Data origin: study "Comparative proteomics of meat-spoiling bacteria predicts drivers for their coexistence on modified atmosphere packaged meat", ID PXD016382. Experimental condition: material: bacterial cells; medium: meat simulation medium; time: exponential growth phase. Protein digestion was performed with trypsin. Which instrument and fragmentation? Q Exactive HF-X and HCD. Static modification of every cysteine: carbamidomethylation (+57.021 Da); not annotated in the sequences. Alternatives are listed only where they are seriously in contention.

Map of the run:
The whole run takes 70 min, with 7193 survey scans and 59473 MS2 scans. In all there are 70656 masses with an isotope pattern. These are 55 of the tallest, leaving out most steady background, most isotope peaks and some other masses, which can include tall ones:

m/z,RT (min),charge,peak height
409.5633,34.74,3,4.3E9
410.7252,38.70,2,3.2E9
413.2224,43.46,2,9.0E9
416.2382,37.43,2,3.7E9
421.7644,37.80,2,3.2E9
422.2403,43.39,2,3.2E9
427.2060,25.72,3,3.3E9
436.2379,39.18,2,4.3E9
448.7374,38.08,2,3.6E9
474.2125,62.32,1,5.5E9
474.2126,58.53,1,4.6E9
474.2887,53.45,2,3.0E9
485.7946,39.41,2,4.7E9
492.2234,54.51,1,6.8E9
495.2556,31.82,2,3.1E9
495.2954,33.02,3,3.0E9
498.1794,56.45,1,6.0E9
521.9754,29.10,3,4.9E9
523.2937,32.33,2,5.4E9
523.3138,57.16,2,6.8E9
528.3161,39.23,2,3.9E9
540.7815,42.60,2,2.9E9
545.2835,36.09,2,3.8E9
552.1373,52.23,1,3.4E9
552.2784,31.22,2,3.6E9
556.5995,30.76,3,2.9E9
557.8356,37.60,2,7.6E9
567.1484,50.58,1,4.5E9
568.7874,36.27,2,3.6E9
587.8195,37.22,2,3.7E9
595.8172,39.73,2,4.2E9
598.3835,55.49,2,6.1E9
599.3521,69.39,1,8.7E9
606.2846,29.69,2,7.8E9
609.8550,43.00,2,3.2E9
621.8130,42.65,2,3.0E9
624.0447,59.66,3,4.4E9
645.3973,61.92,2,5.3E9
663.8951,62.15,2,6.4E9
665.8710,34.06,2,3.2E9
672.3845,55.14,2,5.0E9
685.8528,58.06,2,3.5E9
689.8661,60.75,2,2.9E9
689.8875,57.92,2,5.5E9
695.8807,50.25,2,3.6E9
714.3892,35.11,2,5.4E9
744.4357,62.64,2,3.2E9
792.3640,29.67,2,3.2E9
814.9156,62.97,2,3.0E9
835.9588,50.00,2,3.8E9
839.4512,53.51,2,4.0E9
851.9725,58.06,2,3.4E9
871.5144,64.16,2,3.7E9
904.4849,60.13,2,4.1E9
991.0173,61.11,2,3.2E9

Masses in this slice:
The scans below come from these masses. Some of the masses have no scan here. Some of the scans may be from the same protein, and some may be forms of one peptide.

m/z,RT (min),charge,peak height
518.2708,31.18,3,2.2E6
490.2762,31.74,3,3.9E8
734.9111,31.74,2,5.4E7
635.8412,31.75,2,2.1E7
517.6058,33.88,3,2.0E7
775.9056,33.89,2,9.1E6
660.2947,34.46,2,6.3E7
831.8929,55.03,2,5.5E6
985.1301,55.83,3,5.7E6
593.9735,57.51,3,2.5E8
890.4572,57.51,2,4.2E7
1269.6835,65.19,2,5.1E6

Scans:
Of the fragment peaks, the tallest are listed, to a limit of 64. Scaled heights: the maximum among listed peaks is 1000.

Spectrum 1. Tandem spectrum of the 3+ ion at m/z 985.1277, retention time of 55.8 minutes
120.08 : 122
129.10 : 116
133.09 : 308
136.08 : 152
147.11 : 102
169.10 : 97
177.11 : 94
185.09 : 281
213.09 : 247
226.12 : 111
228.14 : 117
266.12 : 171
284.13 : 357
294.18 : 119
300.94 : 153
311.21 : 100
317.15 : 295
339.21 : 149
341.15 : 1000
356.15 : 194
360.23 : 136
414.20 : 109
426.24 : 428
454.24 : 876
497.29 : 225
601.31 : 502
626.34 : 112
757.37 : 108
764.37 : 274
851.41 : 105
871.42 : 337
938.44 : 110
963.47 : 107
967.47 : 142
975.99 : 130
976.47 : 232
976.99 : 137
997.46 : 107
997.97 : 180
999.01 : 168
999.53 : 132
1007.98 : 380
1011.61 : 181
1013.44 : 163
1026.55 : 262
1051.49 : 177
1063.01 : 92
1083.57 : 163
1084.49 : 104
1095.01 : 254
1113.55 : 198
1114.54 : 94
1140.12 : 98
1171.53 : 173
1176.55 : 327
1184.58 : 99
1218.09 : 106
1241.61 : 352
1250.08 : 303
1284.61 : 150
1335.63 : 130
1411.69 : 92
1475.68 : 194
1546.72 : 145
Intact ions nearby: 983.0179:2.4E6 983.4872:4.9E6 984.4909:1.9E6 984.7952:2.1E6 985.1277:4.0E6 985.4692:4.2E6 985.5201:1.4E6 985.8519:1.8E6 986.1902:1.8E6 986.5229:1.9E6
Potential peptides:
1. DPAGLFYSSPEELASM(ox)GAEINMEHNVK at M+1 (confidence 0.99)
Source protein: NADH oxidase (CKN69_08080, A0A7Z8G4T1)
Identified fragments:
y1 147.11
y3 360.23
y4 497.29
y5 626.34
y6 757.37
y7 871.42
y9 1113.55
y10 1184.58
y11 1241.61
y13 1475.68
y14 1546.72
y18^2 1007.98
y19^2 1051.49
y20^2 1095.01
y21^2 1176.55
y22^2 1250.08
b2 213.09
b3 284.13
b4 341.15
b5 454.24
b6 601.31
b7 764.37
b8 851.41
b9 938.44
y1-18 129.10
y13-64 1411.69
y20-64^2 1063.01
b3-18 266.12
a2 185.09
a5 426.24
p-64^3 963.47
int(PA) 169.10
int(PAG) 226.12
int(IN) 228.14
int(PAGL) 339.21
int(PEE) 356.15
imm F 120.08
imm Y 136.08

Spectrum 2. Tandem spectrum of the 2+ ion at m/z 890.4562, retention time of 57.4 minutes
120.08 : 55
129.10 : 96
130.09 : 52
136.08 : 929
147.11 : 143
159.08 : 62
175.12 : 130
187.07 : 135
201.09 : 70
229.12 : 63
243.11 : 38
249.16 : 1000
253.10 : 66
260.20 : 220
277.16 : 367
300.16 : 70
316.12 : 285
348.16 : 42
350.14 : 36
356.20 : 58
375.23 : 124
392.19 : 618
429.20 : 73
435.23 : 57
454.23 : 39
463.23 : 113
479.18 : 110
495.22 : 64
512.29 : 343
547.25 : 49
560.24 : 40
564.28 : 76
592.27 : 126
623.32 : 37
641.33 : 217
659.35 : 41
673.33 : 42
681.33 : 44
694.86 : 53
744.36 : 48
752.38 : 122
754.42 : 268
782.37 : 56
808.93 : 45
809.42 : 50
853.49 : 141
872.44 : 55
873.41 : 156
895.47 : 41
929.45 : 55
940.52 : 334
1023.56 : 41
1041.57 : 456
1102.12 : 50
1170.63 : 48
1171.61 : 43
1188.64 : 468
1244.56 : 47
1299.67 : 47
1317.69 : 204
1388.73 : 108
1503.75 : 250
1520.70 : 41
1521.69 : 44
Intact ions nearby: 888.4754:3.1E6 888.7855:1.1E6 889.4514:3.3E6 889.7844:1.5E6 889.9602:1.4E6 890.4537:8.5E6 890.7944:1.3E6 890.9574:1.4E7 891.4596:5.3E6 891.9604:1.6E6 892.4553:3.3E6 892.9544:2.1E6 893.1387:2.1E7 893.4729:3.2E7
Potential peptides:
1. YLDAEFTSVLEHDLK (confidence 0.99)
Source protein: NADH oxidase (CKN69_08080, A0A7Z8G4T1)
Identified fragments:
y1 147.11
y2 260.20
y3 375.23
y4 512.29
y5 641.33
y6 754.42
y7 853.49
y8 940.52
y9 1041.57
y10 1188.64
y11 1317.69
y11^2 659.35
y12 1388.73
y12^2 694.86
y13 1503.75
y13^2 752.38
y14^2 808.93
b2 277.16
b3 392.19
b5 592.27
b13 1520.70
y1-18 129.10
y1-17 130.09
y5-18 623.32
y9-18 1023.56
y10-18 1170.63
y10-17 1171.61
y11-18 1299.67
a2 249.16
a5 564.28
int(DA-28) 159.08
int(DA) 187.07
int(AE) 201.09
int(LD) 229.12
int(HD) 253.10
int(LDA) 300.16
int(DAE) 316.12
int(AEF) 348.16
int(LDAE) 429.20
int(LEHD) 495.22
imm F 120.08
imm Y 136.08
y14^2 M+1 809.42

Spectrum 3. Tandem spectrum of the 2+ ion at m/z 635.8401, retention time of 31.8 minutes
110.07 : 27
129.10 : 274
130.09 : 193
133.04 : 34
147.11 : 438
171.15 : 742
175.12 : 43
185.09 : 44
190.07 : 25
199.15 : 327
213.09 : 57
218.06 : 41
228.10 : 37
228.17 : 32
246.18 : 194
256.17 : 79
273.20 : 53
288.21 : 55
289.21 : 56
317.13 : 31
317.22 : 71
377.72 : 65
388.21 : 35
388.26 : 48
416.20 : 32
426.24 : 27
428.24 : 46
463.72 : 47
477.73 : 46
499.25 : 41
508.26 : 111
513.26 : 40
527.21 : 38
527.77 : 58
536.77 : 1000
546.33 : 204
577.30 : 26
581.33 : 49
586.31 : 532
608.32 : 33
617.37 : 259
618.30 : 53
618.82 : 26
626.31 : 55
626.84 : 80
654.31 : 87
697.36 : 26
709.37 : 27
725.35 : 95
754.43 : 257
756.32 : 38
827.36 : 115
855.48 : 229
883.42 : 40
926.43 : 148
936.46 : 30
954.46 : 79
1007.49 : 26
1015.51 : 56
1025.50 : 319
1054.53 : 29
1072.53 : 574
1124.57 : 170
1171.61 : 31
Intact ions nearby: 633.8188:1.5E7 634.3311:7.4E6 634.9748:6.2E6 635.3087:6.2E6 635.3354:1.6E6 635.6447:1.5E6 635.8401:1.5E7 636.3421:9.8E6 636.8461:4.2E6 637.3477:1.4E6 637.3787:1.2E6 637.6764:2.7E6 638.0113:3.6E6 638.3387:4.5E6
Potential peptides:
1. VVGCTHAGTAAVK (confidence 0.99)
Source protein: NADH oxidase (CKN69_08080, A0A7Z8G4T1)
Identified fragments:
y1 147.11
y2 246.18
y3 317.22
y4 388.26
y6 546.33
y7 617.37
y8 754.43
y8^2 377.72
y9 855.48
y9^2 428.24
y10 1015.51
y10^2 508.26
y11 1072.53
y11^2 536.77
y12 1171.61
y12^2 586.31
b2 199.15
b3 256.17
b4 416.20
b6 654.31
b7 725.35
b9 883.42
b10 954.46
b10^2 477.73
b11 1025.50
b11^2 513.26
b12 1124.57
y1-18 129.10
y1-17 130.09
y10-18^2 499.25
y11-18 1054.53
y11-18^2 527.77
y12-18^2 577.30
b10-18 936.46
b11-18 1007.49
a2 171.15
a3 228.17
a4 388.21
a7 697.36
p-18^2 626.84
int(GC-28) 190.07
int(GC) 218.06
int(VGC) 317.13
imm H 110.07
imm C(cam) 133.04

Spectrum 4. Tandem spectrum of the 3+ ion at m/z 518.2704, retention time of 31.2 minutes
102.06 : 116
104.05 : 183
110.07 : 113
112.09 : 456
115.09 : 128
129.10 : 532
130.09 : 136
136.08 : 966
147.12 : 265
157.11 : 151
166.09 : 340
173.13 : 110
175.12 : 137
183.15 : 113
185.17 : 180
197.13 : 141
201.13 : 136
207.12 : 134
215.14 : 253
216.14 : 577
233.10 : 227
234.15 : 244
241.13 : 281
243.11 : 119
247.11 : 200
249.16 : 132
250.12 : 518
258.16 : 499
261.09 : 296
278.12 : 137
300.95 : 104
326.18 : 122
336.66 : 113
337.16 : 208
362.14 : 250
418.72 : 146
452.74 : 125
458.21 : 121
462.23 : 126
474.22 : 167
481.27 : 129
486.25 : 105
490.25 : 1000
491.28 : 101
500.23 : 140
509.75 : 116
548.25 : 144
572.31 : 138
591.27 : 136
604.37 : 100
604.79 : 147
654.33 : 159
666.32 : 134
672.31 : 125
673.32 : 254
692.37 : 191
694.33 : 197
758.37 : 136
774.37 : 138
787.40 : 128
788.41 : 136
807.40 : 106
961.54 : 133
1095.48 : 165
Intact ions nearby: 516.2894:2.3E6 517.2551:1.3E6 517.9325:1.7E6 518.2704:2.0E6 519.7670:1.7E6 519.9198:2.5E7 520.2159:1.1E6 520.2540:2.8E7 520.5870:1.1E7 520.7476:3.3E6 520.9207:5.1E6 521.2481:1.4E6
Potential peptides:
1. NYNQAN(deam)EIIKESK at M+1 (confidence 0.65)
Source protein: NADH oxidase (CKN69_08080, A0A7Z8G4T1), if the peptide is right
Identified fragments:
y1 147.12
y2 234.15
y4 491.28
y5 604.37
y8 961.54
y8^2 481.27
b2 278.12
b5 591.27
y1-18 129.10
y1-17 130.09
y2-18 216.14
y10-17^2 572.31
b2-17 261.09
b12-18^2 694.33
a2 250.12
imm E 102.06
imm Y 136.08

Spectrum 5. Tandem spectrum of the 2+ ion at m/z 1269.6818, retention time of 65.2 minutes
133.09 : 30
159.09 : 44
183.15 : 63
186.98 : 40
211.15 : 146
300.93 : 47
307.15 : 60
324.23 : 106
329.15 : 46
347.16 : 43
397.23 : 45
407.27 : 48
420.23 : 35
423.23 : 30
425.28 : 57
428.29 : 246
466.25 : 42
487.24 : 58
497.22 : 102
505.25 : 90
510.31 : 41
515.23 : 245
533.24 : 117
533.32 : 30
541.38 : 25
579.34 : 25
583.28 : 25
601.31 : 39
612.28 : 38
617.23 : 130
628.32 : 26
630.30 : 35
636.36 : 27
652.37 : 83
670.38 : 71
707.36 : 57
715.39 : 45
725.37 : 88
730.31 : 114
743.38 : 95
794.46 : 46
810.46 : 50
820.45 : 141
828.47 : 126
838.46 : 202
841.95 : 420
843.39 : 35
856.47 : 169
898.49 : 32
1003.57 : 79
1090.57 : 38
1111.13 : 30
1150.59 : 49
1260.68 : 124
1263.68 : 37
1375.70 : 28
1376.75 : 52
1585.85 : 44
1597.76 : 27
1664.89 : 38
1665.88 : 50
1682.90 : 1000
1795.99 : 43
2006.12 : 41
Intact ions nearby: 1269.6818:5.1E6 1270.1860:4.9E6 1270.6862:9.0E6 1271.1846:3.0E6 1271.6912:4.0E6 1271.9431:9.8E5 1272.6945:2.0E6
Potential peptides:
1. TTGSWPIIPPIDGINSENILLCK (confidence 0.99)
Source protein: NADH oxidase (CKN69_08080, A0A7Z8G4T1)
Identified fragments:
y2 307.15
y3 420.23
y4 533.32
y9 1090.57
y11 1260.68
y12 1375.70
y14 1585.85
y15 1682.90
y15^2 841.95
y16 1795.99
y16^2 898.49
y18 2006.12
y18^2 1003.57
b4 347.16
b5 533.24
b6 630.30
b7 743.38
b8 856.47
y15-18 1664.89
y15-17 1665.88
b4-18 329.15
b5-18 515.23
b6-18 612.28
b7-18 725.37
b8-18 838.46
a5 505.25
a7 715.39
a8 828.47
int(PI-28) 183.15
int(PI) 211.15
int(PII) 324.23
int(WPI) 397.23
int(PPID) 423.23
int(WPII) 510.31
imm W 159.09

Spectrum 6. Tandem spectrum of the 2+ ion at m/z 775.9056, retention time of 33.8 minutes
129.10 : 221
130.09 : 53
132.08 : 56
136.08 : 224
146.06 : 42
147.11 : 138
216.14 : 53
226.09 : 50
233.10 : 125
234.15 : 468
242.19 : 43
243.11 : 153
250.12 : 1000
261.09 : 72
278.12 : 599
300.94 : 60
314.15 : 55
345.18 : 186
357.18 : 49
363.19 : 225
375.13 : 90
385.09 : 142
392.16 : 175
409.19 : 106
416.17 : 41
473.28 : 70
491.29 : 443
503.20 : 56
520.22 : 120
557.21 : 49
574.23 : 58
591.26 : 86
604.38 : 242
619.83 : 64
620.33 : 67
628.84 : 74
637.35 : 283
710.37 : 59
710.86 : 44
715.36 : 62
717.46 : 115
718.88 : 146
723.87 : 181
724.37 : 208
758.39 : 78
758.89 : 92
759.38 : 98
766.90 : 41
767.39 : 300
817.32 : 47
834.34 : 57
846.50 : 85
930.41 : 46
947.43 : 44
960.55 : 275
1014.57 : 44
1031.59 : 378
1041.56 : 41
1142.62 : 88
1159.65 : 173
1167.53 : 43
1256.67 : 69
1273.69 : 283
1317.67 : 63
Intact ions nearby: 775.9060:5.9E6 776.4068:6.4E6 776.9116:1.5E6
Potential peptides:
1. NYNQANEIIKESK (confidence 0.99)
Source protein: NADH oxidase (CKN69_08080, A0A7Z8G4T1)
Identified fragments:
y1 147.11
y2 234.15
y3 363.19
y4 491.29
y5 604.38
y6 717.46
y7 846.50
y8 960.55
y9 1031.59
y10 1159.65
y11 1273.69
y11^2 637.35
y12^2 718.88
b2 278.12
b3 392.16
b4 520.22
b5 591.26
b7 834.34
b8 947.43
b11 1317.67
y1-18 129.10
y1-17 130.09
y2-18 216.14
y3-18 345.18
y4-18 473.28
y9-17 1014.57
y10-17 1142.62
y11-17 1256.67
y11-17^2 628.84
y12-17^2 710.37
b2-17 261.09
b3-17 375.13
b4-17 503.20
b5-17 574.23
b7-17 817.32
b8-17 930.41
a2 250.12
p-18^2 766.90
p-17^2 767.39
int(IK) 242.19
int(NQ) 243.11
int(NQA) 314.15
int(NEI) 357.18
imm Y 136.08

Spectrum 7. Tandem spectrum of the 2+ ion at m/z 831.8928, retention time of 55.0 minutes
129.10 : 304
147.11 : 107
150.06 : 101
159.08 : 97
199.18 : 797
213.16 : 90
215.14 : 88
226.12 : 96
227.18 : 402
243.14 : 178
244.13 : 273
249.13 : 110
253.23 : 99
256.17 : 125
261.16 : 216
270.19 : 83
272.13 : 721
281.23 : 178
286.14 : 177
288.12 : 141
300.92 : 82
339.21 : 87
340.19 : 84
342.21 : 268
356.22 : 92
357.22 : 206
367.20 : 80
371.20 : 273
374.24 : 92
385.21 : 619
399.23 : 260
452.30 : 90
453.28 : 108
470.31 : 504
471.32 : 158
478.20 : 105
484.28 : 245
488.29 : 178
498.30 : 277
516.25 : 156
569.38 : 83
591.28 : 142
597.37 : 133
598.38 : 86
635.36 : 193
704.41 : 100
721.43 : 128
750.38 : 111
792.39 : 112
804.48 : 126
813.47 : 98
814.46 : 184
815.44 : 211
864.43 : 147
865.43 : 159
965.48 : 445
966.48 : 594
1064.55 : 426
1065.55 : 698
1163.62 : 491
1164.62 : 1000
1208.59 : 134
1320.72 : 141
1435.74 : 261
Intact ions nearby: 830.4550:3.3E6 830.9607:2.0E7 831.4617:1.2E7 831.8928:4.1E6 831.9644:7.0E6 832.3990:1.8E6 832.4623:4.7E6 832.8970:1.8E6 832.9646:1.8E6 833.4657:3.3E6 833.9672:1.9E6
Potential peptides: unidentified

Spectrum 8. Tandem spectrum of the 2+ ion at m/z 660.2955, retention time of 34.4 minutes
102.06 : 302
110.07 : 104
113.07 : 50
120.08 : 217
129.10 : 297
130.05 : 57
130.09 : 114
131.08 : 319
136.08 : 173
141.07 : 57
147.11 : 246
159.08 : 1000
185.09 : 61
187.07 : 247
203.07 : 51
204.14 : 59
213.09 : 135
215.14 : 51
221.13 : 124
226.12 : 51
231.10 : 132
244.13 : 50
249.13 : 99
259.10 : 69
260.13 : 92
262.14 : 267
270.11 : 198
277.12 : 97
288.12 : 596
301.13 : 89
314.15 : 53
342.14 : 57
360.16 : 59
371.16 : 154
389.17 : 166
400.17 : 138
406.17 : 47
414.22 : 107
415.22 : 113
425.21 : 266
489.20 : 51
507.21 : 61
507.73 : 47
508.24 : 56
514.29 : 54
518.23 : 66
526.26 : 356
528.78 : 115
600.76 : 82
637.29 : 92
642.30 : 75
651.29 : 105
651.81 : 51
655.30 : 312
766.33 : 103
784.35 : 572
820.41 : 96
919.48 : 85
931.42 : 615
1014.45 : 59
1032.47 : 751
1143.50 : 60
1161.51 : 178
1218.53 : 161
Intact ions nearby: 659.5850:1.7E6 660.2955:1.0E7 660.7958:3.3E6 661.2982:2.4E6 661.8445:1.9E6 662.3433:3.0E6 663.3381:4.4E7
Potential peptides:
1. TGETFEETYDK (confidence 0.99)
Source protein: NADH oxidase (CKN69_08080, A0A7Z8G4T1)
Identified fragments:
y1 147.11
y2 262.14
y3 425.21
y4 526.26
y5 655.30
y6 784.35
y7 931.42
y8 1032.47
y9 1161.51
y10 1218.53
b2 159.08
b3 288.12
b4 389.17
y1-18 129.10
y1-17 130.09
y2-18 244.13
y5-18 637.29
y6-18 766.33
y8-18 1014.45
y8-18^2 507.73
y9-18 1143.50
y10-18^2 600.76
b2-18 141.07
b3-18 270.11
b4-18 371.16
b5-18 518.23
a2 131.08
a3 260.13
p-18^2 651.29
int(GE) 187.07
int(ET-18) 213.09
int(TF-28) 221.13
int(ET) 231.10
int(TF) 249.13
int(EE) 259.10
int(FE) 277.12
int(FEE) 406.17
int(ETFE) 507.21
imm E 102.06
imm F 120.08
imm Y 136.08

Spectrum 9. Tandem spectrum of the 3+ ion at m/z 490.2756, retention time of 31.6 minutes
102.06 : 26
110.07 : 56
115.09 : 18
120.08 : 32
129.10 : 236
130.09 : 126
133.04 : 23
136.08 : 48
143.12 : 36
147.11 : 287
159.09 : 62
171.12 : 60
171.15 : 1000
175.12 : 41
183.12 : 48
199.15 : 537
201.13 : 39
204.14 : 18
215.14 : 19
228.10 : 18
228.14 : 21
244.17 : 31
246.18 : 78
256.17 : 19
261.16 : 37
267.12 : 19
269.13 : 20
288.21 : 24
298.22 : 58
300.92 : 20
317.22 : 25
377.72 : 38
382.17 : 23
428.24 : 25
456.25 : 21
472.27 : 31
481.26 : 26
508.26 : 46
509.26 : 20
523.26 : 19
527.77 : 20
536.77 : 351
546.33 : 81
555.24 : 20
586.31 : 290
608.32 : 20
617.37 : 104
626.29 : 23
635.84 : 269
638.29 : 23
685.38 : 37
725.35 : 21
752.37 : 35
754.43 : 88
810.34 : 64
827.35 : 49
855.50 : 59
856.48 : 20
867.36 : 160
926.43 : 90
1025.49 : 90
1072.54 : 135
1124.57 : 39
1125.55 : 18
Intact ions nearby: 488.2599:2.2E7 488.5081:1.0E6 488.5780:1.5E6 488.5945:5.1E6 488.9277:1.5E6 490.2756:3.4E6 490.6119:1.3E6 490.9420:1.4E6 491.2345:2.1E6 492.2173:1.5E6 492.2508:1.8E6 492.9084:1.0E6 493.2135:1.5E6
Against scan 3, the neutral mass is about 198.14 Da heavier. The two peak together, so the shorter may have broken off the longer in the ion source. Recurring here: that scan's y7, y8, y8^2, y9^2, y10^2, y11, y11^2 and y12^2.
Potential peptides:
1. VVVVGCTHAGTAAVK (confidence 0.99)
Source protein: NADH oxidase (CKN69_08080, A0A7Z8G4T1)
Identified fragments:
y1 147.11
y2 246.18
y3 317.22
y6 546.33
y7 617.37
y8 754.43
y8^2 377.72
y9^2 428.24
y10^2 508.26
y11 1072.54
y11^2 536.77
y12^2 586.31
y13^2 635.84
b2 199.15
b3 298.22
y1-18 129.10
y1-17 130.09
y11-18^2 527.77
a2 171.15
int(VVG) 256.17
imm H 110.07
imm C(cam) 133.04
Likely also present: LGGDDFDNK, 2+, precursor 490.73. Ions: b2 171.12, b3 228.14, y2 261.16, y4 523.26, y5 638.29, y7 810.34, y8 867.36

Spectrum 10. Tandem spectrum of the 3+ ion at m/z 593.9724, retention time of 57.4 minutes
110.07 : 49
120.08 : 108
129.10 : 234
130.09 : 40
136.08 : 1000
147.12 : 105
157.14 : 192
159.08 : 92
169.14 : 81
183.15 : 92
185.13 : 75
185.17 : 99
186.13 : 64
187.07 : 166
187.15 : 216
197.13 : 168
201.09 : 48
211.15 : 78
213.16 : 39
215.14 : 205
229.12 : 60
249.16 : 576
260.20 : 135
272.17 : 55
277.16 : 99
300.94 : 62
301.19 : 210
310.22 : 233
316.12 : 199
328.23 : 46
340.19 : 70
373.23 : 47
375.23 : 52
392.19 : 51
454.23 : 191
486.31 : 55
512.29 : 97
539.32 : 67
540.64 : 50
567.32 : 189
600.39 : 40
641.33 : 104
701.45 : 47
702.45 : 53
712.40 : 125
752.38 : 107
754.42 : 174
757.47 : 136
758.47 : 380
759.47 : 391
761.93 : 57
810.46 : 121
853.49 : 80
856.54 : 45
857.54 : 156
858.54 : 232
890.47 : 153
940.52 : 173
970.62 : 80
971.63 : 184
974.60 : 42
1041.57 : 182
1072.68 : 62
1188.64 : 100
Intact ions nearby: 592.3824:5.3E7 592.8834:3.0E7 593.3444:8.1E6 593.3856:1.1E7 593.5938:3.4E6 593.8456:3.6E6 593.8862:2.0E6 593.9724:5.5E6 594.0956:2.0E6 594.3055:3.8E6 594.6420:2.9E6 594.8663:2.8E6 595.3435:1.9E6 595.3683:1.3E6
Same neutral mass as scan 2, in a different charge state and at about the same time. Shared peaks include that scan's y4, y5, y6, y7, y8, y9, y10 and y13^2.
Potential peptides:
1. YLDAEFTSVLEHDLK (confidence 0.99)
Source protein: NADH oxidase (CKN69_08080, A0A7Z8G4T1)
Identified fragments:
y1 147.12
y2 260.20
y3 375.23
y4 512.29
y5 641.33
y6 754.42
y7 853.49
y8 940.52
y9 1041.57
y10 1188.64
y13^2 752.38
b2 277.16
b3 392.19
y1-18 129.10
y1-17 130.09
a2 249.16
int(DAE) 316.12
imm H 110.07
imm F 120.08
imm Y 136.08
Likely also present: ITLVGTLLTPR, 2+, precursor 592.38. Ions: b2 215.14, y2 272.17, b3 328.23, y3 373.23, y4 486.31, y7 757.47, y8 856.54

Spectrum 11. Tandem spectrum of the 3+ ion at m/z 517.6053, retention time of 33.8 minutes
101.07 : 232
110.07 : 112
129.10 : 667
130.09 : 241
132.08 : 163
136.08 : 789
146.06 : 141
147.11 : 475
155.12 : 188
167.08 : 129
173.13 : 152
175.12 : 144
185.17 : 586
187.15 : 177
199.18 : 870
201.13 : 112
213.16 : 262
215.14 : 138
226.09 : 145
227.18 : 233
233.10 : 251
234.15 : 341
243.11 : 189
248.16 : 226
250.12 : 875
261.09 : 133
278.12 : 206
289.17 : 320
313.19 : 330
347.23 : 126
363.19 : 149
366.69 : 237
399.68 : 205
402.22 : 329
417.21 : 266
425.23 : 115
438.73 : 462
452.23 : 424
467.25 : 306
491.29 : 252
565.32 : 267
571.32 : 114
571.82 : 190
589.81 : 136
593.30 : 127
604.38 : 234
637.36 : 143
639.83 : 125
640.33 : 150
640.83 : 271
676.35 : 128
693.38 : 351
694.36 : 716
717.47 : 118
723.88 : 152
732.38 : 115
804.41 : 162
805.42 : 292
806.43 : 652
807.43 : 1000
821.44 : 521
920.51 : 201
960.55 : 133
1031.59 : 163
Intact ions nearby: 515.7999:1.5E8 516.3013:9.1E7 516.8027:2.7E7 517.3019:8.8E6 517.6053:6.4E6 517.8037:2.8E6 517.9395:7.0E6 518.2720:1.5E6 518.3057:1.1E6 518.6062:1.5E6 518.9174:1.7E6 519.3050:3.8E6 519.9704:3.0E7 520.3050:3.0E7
Same neutral mass as scan 6, in a different charge state and at about the same time. The peaks in common include that scan's y2, y3, y4, y5, y6, y8, y9 and y11^2.
Potential peptides:
1. NYNQANEIIKESK (confidence 0.99)
Source protein: NADH oxidase (CKN69_08080, A0A7Z8G4T1)
Identified fragments:
y1 147.11
y2 234.15
y3 363.19
y4 491.29
y5 604.38
y6 717.47
y8 960.55
y9 1031.59
y11^2 637.36
b2 278.12
y1-18 129.10
y1-17 130.09
y10-18^2 571.32
y10-17^2 571.82
b2-17 261.09
a2 250.12
imm Q 101.07
imm Y 136.08
Likely also present: IVQQIYGGR, 2+, precursor 517.30. Ions: y1 175.12, b2 213.16, y3 289.17, y4 452.23, y5 565.32, y6 693.38, y7 821.44, y8 920.51

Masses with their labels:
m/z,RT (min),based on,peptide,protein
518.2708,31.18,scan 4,NYNQAN(deam)EIIKESK at M+1 (uncertain),"NADH oxidase (A0A7Z8G4T1), if the peptide is right"
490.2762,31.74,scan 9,VVVVGCTHAGTAAVK,NADH oxidase (A0A7Z8G4T1)
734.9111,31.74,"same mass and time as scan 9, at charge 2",VVVVGCTHAGTAAVK,NADH oxidase (A0A7Z8G4T1)
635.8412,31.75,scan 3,VVGCTHAGTAAVK,NADH oxidase (A0A7Z8G4T1)
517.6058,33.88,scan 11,NYNQANEIIKESK,NADH oxidase (A0A7Z8G4T1)
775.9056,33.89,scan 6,NYNQANEIIKESK,NADH oxidase (A0A7Z8G4T1)
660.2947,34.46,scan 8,TGETFEETYDK,NADH oxidase (A0A7Z8G4T1)
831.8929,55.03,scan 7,unknown,-
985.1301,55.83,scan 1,DPAGLFYSSPEELASM(ox)GAEINMEHNVK at M+1,NADH oxidase (A0A7Z8G4T1)
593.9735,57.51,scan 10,YLDAEFTSVLEHDLK,NADH oxidase (A0A7Z8G4T1)
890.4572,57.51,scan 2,YLDAEFTSVLEHDLK,NADH oxidase (A0A7Z8G4T1)
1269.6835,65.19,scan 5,TTGSWPIIPPIDGINSENILLCK,NADH oxidase (A0A7Z8G4T1)

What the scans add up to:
- Scans 1, 2, 3, 5, 6, 8, 9, 10 and 11: 7 peptides of NADH oxidase (CKN69_08080, A0A7Z8G4T1). These scans cover residues 3-17, 54-80, 96-106, 110-145 and 186-200 of its 451 residues. Scan 4 may belong here too.